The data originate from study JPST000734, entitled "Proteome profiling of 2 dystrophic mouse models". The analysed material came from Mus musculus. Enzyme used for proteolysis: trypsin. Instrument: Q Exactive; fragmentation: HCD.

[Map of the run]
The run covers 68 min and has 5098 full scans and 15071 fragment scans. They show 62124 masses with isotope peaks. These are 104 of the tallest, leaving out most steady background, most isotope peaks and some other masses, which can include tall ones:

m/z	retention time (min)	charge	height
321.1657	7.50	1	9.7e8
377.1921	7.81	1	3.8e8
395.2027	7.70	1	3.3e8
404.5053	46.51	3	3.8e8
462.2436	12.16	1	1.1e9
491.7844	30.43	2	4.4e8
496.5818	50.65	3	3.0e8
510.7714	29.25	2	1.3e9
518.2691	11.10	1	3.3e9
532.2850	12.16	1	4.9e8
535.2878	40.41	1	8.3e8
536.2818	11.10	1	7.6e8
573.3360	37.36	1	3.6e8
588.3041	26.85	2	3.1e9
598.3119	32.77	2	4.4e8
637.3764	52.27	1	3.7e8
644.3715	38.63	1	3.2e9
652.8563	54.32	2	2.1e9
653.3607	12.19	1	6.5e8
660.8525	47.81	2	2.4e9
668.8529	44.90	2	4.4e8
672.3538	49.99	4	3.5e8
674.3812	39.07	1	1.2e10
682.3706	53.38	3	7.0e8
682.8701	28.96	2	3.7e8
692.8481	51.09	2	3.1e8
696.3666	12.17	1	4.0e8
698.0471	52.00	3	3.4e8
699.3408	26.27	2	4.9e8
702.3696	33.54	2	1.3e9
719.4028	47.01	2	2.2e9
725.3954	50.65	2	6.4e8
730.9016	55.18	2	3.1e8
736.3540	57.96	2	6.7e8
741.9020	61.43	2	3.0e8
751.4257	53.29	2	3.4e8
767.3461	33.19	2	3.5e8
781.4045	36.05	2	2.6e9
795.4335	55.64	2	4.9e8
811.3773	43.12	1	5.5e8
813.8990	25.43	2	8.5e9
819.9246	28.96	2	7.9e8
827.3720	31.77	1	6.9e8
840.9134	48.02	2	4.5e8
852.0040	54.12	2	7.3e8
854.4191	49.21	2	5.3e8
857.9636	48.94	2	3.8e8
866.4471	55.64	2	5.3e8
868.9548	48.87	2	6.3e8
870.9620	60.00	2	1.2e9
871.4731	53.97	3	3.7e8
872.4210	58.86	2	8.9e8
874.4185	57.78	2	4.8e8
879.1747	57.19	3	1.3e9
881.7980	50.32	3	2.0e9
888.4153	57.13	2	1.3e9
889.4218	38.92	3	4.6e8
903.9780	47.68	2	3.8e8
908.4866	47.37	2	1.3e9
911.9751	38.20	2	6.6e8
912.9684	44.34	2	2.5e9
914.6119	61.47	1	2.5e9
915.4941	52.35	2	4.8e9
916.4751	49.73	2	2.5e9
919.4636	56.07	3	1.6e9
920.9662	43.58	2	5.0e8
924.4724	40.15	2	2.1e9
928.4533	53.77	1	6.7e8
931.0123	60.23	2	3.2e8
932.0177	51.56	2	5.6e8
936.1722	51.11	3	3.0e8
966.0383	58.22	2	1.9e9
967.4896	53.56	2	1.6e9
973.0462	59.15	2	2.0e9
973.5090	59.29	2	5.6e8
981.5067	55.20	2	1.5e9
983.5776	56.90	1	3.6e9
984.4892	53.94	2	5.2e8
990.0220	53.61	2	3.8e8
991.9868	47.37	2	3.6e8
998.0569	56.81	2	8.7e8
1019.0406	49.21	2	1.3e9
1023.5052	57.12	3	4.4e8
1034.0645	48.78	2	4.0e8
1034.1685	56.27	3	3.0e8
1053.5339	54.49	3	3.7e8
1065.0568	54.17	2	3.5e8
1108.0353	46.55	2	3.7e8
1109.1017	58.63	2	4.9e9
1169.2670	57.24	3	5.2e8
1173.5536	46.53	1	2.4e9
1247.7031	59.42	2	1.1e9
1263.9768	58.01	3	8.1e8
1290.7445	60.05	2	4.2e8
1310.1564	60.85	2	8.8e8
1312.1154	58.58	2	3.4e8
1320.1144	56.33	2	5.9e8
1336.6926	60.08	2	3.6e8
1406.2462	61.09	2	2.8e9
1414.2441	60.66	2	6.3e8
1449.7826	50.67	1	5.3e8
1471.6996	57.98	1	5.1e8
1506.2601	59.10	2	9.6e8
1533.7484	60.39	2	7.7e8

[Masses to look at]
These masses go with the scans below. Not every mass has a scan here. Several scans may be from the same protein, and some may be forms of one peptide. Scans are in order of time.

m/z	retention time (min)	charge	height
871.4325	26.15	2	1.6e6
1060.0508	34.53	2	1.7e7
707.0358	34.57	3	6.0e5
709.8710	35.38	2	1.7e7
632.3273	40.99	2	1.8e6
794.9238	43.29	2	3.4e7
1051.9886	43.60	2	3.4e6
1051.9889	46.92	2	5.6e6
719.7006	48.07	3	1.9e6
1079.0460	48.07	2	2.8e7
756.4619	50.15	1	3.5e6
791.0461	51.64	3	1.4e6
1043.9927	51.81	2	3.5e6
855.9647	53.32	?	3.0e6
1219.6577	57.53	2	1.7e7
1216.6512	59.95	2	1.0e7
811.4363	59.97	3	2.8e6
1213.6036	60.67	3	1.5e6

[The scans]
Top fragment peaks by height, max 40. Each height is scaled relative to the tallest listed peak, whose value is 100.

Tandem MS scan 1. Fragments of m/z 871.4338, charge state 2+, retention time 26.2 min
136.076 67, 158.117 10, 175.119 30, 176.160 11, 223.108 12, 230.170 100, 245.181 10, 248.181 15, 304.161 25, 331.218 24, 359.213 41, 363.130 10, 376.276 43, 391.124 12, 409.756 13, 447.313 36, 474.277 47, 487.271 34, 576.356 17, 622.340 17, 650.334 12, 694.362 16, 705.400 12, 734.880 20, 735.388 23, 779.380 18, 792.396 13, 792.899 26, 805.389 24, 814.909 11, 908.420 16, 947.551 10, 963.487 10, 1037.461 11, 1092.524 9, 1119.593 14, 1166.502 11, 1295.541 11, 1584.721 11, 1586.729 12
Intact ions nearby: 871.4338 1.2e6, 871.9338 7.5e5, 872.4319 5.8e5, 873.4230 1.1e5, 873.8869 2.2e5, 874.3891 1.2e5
Top candidate: [+229.1629]-EQYEEEQ[+0.9840]EAK[+229.1629]
Match confidence: 0.99
Next best: none
From: Myosin-4 (Myh4, Q5SX39) (or a close relative)
Peak labels: imm. Y at 136.076 | intact tag at 230.170 | a1 at 331.218 | b1 at 359.213 | y1 at 376.276 | y2 at 447.313 | b2 at 487.271 | y3 at 576.356 | a3 at 622.340 | b3 at 650.334 | y4 at 705.400 | b4 at 779.380 | b5 at 908.420 | y6 at 963.487 | b6 at 1037.461 | y7 at 1092.524 | b7 at 1166.502 | b8 at 1295.541

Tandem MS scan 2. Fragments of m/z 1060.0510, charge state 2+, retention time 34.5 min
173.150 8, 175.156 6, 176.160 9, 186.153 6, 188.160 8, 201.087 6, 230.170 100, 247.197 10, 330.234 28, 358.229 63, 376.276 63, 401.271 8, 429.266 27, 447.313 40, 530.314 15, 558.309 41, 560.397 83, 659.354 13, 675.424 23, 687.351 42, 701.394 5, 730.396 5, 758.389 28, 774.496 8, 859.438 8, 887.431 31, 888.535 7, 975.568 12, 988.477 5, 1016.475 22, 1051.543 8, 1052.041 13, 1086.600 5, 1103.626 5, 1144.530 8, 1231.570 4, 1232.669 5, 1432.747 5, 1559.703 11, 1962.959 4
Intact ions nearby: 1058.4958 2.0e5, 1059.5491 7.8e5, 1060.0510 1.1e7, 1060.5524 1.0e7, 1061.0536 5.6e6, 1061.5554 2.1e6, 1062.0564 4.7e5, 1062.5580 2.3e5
Top candidate: [+229.1629]-QAEEAEEQSNVN[+0.9840]LAK[+229.1629]
Match confidence: 0.99
Next best: none
From: Myosin-4 (Myh4, Q5SX39) (or a close relative)
Peak labels: int AE at 201.087 | intact tag at 230.170 | a1 at 330.234 | b1 at 358.229 | y1 at 376.276 | a2 at 401.271 | b2 at 429.266 | y2 at 447.313 | a3 at 530.314 | b3 at 558.309 | y3 at 560.397 | a4 at 659.354 | y4 at 675.424 | b4 at 687.351 | a5 at 730.396 | b5 at 758.389 | y5 at 774.496 | a6 at 859.438 | b6 at 887.431 | y6 at 888.535 | y7 at 975.568 | a7 at 988.477 | b7 at 1016.475 | precursor-17^2 at 1051.543 | precursor-17^2 M+1 at 1052.041 | y8-17 at 1086.600 | y8 at 1103.626 | b8 at 1144.530 | b9 at 1231.570 | y9 at 1232.669 | y11 at 1432.747 | b12 at 1559.703

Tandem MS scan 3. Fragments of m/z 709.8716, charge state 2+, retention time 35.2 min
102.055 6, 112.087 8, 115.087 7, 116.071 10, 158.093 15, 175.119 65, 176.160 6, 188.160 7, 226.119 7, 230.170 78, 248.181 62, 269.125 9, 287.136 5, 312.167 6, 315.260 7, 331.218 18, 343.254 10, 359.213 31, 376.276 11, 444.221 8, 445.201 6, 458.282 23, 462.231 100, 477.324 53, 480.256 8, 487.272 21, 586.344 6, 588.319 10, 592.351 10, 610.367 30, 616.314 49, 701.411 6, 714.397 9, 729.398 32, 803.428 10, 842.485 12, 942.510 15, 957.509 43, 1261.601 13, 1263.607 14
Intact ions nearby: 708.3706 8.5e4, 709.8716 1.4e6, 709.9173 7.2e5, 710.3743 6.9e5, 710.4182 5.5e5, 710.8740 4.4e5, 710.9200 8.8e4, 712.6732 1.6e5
Top candidate: [+229.1629]-EQELLDASER
Match confidence: 0.99
Next best: none
From: Myosin-4 (Myh4, Q5SX39) (or a close relative)
Peak labels: imm. E at 102.055 | imm. R-17 at 112.087 | y1-17 at 158.093 | y1 at 175.119 | intact tag at 230.170 | y2-17 at 287.136 | a1 at 331.218 | b1 at 359.213 | y4-18 at 444.221 | y4-17 at 445.201 | y4 at 462.231 | b2 at 487.272 | a3 at 588.319 | b3 at 616.314 | b4 at 729.398 | y7 at 803.428 | b5 at 842.485 | b6 at 957.509

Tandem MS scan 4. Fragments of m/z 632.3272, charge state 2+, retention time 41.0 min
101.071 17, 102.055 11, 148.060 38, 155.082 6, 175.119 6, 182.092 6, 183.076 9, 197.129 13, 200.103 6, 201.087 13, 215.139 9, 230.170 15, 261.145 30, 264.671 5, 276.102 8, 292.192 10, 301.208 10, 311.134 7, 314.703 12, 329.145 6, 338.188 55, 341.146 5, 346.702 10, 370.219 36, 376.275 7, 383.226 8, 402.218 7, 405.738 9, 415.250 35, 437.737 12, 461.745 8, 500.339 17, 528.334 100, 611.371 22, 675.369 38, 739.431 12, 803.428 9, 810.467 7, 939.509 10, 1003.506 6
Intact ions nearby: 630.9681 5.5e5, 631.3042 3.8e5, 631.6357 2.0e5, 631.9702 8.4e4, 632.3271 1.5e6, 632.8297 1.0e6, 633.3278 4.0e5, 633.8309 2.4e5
Top candidate: [+229.1629]-ANLM[+15.9949]QAEIE
Match confidence: 0.99
Next best: none
From: Myosin-4 (Myh4, Q5SX39)
Peak labels: imm. Q at 101.071 | imm. E at 102.055 | y1 at 148.060 | int AE-18 at 183.076 | int QA at 200.103 | int AE at 201.087 | intact tag at 230.170 | y2 at 261.145 | int M[+15.9949]Q at 276.102 | b1 at 301.208 | int QAE-18 at 311.134 | int QAE at 329.145 | b2 at 415.250 | a3 at 500.339 | b3 at 528.334 | b4-64 at 611.371 | b4 at 675.369 | b5-64 at 739.431 | b5 at 803.428 | b6-64 at 810.467 | b7-64 at 939.509 | b7 at 1003.506

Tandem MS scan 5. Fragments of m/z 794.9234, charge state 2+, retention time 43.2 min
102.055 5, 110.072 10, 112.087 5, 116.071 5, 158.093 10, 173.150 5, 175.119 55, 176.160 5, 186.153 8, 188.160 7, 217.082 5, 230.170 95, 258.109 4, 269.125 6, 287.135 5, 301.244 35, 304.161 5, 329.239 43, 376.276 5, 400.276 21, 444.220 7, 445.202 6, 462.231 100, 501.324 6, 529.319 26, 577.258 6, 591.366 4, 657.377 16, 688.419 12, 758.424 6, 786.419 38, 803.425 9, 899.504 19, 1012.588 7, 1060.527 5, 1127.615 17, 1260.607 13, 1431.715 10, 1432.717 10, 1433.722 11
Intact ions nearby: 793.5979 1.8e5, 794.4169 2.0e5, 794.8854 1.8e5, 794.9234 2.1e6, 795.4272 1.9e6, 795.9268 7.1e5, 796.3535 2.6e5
Against scan 3, the neutral mass is about 170.10 Da heavier. The peaks in common include scan 3's y1, y4 and y7. Moved by the same mass: that scan's b1 to 529.319 (b3 here), b2 to 657.377 (b4 here), b3 to 786.419 (b5 here), b4 to 899.504 (b6 here), b5 to 1012.588 (b7 here).
Top candidate: [+229.1629]-VAEQELLDASER
Match confidence: 0.99
Next best: none
From: Myosin-4 (Myh4, Q5SX39)
Peak labels: imm. E at 102.055 | imm. R-17 at 112.087 | y1-17 at 158.093 | y1 at 175.119 | int SE at 217.082 | intact tag at 230.170 | int EQ at 258.109 | y2-17 at 287.135 | a1 at 301.244 | y2 at 304.161 | b1 at 329.239 | b2 at 400.276 | y4-18 at 444.220 | y4-17 at 445.202 | y4 at 462.231 | a3 at 501.324 | b3 at 529.319 | y5 at 577.258 | b4 at 657.377 | a5 at 758.424 | b5 at 786.419 | y7 at 803.425 | b6 at 899.504 | b7 at 1012.588 | y9 at 1060.527 | b8 at 1127.615 | y11 at 1260.607

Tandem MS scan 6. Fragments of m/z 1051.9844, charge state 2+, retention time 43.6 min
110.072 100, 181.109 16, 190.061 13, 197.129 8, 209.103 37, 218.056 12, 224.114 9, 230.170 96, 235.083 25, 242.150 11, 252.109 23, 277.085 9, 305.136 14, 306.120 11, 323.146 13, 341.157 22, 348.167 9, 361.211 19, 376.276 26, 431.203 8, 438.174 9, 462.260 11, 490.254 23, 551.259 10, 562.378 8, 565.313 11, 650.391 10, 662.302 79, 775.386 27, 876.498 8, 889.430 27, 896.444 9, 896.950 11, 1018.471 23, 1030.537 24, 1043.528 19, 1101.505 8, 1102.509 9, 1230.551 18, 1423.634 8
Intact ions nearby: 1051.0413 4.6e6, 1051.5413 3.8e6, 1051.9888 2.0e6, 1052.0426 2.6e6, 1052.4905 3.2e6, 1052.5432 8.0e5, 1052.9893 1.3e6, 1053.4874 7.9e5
Top candidate: [+229.1629]-MEGDLNEM[+15.9949]EIQLNHAN
Match confidence: 0.85
Next best: none
From: Myosin-4 (Myh4, Q5SX39) (or a close relative)
Peak labels: imm. H at 110.072 | int HA-28 at 181.109 | int HA at 209.103 | int NH-28 at 224.114 | intact tag at 230.170 | int IQ at 242.150 | int NH at 252.109 | int EM[+15.9949] at 277.085 | y3-18 at 323.146 | y3 at 341.157 | b1 at 361.211 | y4-17 at 438.174 | a2 at 462.260 | b2 at 490.254 | y5-17 at 551.259 | b4 at 662.302 | b5 at 775.386 | b6 at 889.430 | b7 at 1018.471 | b8-64 at 1101.505 | b8-64 M+1 at 1102.509 | b9-64 at 1230.551

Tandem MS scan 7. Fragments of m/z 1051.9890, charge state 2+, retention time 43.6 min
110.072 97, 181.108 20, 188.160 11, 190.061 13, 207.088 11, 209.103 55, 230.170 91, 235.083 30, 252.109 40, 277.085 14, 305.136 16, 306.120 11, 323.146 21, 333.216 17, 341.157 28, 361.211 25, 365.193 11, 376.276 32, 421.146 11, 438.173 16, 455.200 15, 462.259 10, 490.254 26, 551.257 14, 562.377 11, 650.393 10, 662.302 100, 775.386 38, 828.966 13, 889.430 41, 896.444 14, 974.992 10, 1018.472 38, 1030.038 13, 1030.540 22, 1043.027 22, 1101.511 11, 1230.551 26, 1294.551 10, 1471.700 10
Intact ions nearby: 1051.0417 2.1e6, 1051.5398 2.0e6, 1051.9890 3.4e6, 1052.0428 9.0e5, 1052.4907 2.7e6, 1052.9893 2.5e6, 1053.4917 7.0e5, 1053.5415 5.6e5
Same precursor as scan 6 and at about the same time. Recurring here: scan 6's b1, b2, b4, b5, b6, b7 and y3.
Top candidate: [+229.1629]-MEGDLNEM[+15.9949]EIQLNHAN
Match confidence: 0.99
Next best: none
From: Myosin-4 (Myh4, Q5SX39) (or a close relative)
Peak labels: imm. H at 110.072 | int HA-28 at 181.108 | int HA at 209.103 | intact tag at 230.170 | int NH at 252.109 | int EM[+15.9949] at 277.085 | y3-18 at 323.146 | a1 at 333.216 | y3 at 341.157 | b1 at 361.211 | int LNH at 365.193 | y4-17 at 438.173 | y4 at 455.200 | a2 at 462.259 | b2 at 490.254 | y5-17 at 551.257 | b4 at 662.302 | b5 at 775.386 | b6 at 889.430 | b7 at 1018.472 | b8-64 at 1101.511 | b9-64 at 1230.551 | b9 at 1294.551 | b11-64 at 1471.700

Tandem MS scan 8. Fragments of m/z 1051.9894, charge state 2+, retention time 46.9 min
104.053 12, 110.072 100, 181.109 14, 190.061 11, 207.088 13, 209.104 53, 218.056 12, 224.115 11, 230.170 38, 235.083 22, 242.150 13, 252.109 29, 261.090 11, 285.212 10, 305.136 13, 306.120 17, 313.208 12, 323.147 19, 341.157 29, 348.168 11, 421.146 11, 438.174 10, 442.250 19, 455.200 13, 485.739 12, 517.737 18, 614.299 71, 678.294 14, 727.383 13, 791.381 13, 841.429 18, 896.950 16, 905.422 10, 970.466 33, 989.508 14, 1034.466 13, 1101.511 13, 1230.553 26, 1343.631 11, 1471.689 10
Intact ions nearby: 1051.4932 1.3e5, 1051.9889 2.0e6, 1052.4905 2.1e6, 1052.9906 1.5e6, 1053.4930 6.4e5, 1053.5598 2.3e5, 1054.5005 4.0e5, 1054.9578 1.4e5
Top candidate: [+229.1629]-M[+15.9949]EGDLNEMEIQLNHAN
Match confidence: 0.90
Next best: none
From: Myosin-4 (Myh4, Q5SX39) (or a close relative)
Peak labels: imm. M at 104.053 | imm. H at 110.072 | intact tag at 230.170 | y3-18 at 323.147 | y3 at 341.157 | y4-17 at 438.174 | b2-64 at 442.250 | y4 at 455.200 | b4-64 at 614.299 | b4 at 678.294 | b5-64 at 727.383 | b5 at 791.381 | b6-64 at 841.429 | b6 at 905.422 | b7-64 at 970.466 | b7 at 1034.466 | b8-64 at 1101.511 | b9-64 at 1230.553 | b10-64 at 1343.631 | b11-64 at 1471.689

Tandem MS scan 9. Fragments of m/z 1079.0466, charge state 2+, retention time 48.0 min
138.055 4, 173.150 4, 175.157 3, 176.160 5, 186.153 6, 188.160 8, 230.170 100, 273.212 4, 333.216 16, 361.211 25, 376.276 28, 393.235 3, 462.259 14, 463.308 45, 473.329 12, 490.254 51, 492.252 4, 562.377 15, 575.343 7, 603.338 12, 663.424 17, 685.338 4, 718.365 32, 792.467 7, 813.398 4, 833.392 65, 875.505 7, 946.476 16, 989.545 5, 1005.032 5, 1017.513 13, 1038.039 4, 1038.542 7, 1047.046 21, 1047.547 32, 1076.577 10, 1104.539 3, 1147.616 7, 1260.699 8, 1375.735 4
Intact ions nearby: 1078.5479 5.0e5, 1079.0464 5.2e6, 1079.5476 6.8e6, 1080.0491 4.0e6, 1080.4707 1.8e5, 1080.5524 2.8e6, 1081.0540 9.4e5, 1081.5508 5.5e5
Top candidate: [+229.1629]-MEIDDLASNM[+15.9949]ETVSK[+229.1629]
Match confidence: 0.99
Next best: none
From: Myosin-4 (Myh4, Q5SX39)
Peak labels: intact tag at 230.170 | a1 at 333.216 | b1 at 361.211 | y1 at 376.276 | a2 at 462.259 | y2 at 463.308 | b2 at 490.254 | y3 at 562.377 | a3 at 575.343 | b3 at 603.338 | y4 at 663.424 | b4 at 718.365 | y5 at 792.467 | b5 at 833.392 | y6-64 at 875.505 | b6 at 946.476 | y7-64 at 989.545 | b7 at 1017.513 | precursor-64^2 at 1047.046 | precursor-64^2 M+1 at 1047.547 | y8-64 at 1076.577 | b8 at 1104.539 | y9-64 at 1147.616 | y10-64 at 1260.699 | y11-64 at 1375.735

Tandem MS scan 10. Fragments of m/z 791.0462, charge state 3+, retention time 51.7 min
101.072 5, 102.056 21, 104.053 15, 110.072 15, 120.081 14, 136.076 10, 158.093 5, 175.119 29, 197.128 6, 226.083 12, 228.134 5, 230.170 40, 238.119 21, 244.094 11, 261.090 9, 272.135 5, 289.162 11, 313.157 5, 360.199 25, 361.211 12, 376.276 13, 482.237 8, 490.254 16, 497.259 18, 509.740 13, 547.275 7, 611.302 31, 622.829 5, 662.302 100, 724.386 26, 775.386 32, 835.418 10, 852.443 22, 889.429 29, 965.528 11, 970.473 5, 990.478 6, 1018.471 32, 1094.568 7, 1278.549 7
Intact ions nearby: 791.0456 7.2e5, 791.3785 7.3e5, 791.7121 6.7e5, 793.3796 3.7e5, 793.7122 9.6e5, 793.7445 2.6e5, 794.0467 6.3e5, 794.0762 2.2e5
Relative to scan 7, the neutral mass is about 268.15 Da heavier. Shared peaks include scan 7's b1, b2, b4, b5, b6 and b7.
Top candidate: [+229.1629]-MEGDLNEMEIQLNHANRQ
Match confidence: 0.90
Next best: none
From: Myosin-4 (Myh4, Q5SX39)
Peak labels: imm. Q at 101.072 | imm. E at 102.056 | imm. M at 104.053 | imm. H at 110.072 | int NE-18 at 226.083 | int LN at 228.134 | intact tag at 230.170 | int NE at 244.094 | int EM at 261.090 | b1 at 361.211 | y8-17^2 at 482.237 | b2 at 490.254 | b3 at 547.275 | b4 at 662.302 | b5 at 775.386 | y7-17 at 835.418 | y7 at 852.443 | b6 at 889.429 | a7 at 990.478 | b7 at 1018.471 | b9 at 1278.549

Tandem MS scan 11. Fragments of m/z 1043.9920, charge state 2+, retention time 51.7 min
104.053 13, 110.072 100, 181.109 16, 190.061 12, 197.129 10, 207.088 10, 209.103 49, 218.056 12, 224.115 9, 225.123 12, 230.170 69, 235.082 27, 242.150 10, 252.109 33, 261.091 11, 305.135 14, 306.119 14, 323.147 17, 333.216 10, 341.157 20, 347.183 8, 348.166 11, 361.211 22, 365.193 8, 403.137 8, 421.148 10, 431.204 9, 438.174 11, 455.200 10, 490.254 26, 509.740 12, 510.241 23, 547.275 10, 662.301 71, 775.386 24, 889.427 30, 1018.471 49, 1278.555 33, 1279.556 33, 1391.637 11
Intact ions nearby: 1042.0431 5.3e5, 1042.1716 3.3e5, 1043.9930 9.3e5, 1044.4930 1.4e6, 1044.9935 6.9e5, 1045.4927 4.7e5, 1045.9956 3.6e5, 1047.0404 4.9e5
Compared with scan 6, the neutral mass is about 15.98 Da lighter. Recurring here: that scan's b1, b2, b4, b5, b6, b7 and y3.
Top candidate: [+229.1629]-MEGDLNEMEIQLNHAN
Match confidence: 0.99
Next best: none
From: Myosin-4 (Myh4, Q5SX39) (or a close relative)
Peak labels: imm. M at 104.053 | imm. H at 110.072 | int HA-28 at 181.109 | int HA at 209.103 | int NH-28 at 224.115 | intact tag at 230.170 | int IQ at 242.150 | int NH at 252.109 | int EM at 261.091 | y3-18 at 323.147 | a1 at 333.216 | y3 at 341.157 | b1 at 361.211 | int LNH at 365.193 | y4-17 at 438.174 | y4 at 455.200 | b2 at 490.254 | b3 at 547.275 | b4 at 662.301 | b5 at 775.386 | b6 at 889.427 | b7 at 1018.471 | b9 at 1278.555 | b9 M+1 at 1279.556 | b10 at 1391.637

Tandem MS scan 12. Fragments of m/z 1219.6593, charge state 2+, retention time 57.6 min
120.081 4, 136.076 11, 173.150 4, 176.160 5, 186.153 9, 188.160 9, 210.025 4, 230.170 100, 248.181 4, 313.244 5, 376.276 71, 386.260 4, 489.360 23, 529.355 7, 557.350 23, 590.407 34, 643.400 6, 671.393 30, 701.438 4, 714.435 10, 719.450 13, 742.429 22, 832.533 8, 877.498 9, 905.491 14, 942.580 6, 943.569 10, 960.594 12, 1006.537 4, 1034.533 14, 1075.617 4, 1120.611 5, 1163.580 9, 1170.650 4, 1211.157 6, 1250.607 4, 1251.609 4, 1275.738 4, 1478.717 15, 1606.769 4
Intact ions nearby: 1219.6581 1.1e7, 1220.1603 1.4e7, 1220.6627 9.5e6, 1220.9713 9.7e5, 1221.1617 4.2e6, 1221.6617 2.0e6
Top candidate: [+229.1629]-VK[+100.0160]NAYEESLDQLETLK[+229.1629]
Match confidence: 0.90
Next best: none
From: Myosin-4 (Myh4, Q5SX39)
Peak labels: imm. Y at 136.076 | intact tag at 230.170 | y1 at 376.276 | y2 at 489.360 | a2 at 529.355 | b2 at 557.350 | y3 at 590.407 | a3 at 643.400 | b3 at 671.393 | y4-18 at 701.438 | a4 at 714.435 | y4 at 719.450 | b4 at 742.429 | y5 at 832.533 | a5 at 877.498 | b5 at 905.491 | y6-18 at 942.580 | y6-17 at 943.569 | y6 at 960.594 | a6 at 1006.537 | b6 at 1034.533 | y7 at 1075.617 | b7 at 1163.580 | b8 at 1250.607 | b8 M+1 at 1251.609 | y9 at 1275.738 | b10 at 1478.717 | b11 at 1606.769

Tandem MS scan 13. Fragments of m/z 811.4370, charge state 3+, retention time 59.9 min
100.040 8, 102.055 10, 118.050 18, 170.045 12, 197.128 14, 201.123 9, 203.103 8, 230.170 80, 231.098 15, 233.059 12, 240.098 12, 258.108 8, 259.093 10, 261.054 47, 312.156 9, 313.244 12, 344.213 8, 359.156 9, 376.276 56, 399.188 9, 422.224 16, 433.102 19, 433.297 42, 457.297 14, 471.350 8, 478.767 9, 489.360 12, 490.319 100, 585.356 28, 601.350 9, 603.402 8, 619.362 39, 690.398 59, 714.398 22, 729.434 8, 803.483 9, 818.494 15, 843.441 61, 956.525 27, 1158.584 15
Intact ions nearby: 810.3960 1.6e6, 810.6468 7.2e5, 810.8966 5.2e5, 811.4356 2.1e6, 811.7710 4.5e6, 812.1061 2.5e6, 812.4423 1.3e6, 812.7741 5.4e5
Top candidate: [+229.1629]-NLQQ[+0.9840]EISDLTEQIAEGGK[+229.1629]
Match confidence: 0.98
Next best: none
From: Myosin-4 (Myh4, Q5SX39) (or a close relative)
Peak labels: imm. E at 102.055 | int IS at 201.123 | int TE-28 at 203.103 | intact tag at 230.170 | int TE at 231.098 | int QQ[+0.9840] at 258.108 | int Q[+0.9840]E at 259.093 | b1 at 344.213 | int TEQ at 359.156 | y1 at 376.276 | y2 at 433.297 | b2 at 457.297 | y3 at 490.319 | b3 at 585.356 | y4-18 at 601.350 | y4 at 619.362 | y5 at 690.398 | b4 at 714.398 | y6 at 803.483 | b5 at 843.441 | b6 at 956.525 | b8 at 1158.584

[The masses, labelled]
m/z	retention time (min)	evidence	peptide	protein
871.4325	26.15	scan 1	[+229.1629]-EQYEEEQ[+0.9840]EAK[+229.1629]	Myh4 (or a close relative)
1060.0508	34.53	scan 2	[+229.1629]-QAEEAEEQSNVN[+0.9840]LAK[+229.1629]	Myh4 (or a close relative)
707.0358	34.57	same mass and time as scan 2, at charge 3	[+229.1629]-QAEEAEEQSNVN[+0.9840]LAK[+229.1629]	Myh4 (or a close relative)
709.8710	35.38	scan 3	[+229.1629]-EQELLDASER	Myh4 (or a close relative)
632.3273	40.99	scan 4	[+229.1629]-ANLM[+15.9949]QAEIE	Myh4
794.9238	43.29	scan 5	[+229.1629]-VAEQELLDASER	Myh4
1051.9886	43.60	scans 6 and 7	[+229.1629]-MEGDLNEM[+15.9949]EIQLNHAN	Myh4 (or a close relative)
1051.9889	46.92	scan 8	[+229.1629]-M[+15.9949]EGDLNEMEIQLNHAN	Myh4 (or a close relative)
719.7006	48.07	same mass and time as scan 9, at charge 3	[+229.1629]-MEIDDLASNM[+15.9949]ETVSK[+229.1629]	Myh4
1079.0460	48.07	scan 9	[+229.1629]-MEIDDLASNM[+15.9949]ETVSK[+229.1629]	Myh4
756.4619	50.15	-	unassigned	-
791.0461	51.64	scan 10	[+229.1629]-MEGDLNEMEIQLNHANRQ	Myh4
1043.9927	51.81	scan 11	[+229.1629]-MEGDLNEMEIQLNHAN	Myh4 (or a close relative)
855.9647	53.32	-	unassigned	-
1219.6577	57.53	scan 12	[+229.1629]-VK[+100.0160]NAYEESLDQLETLK[+229.1629]	Myh4
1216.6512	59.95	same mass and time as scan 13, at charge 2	[+229.1629]-NLQQ[+0.9840]EISDLTEQIAEGGK[+229.1629]	Myh4 (or a close relative)
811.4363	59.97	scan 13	[+229.1629]-NLQQ[+0.9840]EISDLTEQIAEGGK[+229.1629]	Myh4 (or a close relative)
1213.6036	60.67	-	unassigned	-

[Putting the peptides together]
- Scans 1, 2, 3, 4, 5, 6, 7, 8, 9, 10, 11, 12 and 13: 10 peptides of Myosin-4 (Myh4, Q5SX39). These scans cover residues 1230-1244, 1349-1358, 1488-1503, 1508-1525, 1622-1639, 1682-1690, 1705-1716 and 1885-1899 of its 1939 residues. 5 of the peptides could also come from a close relative.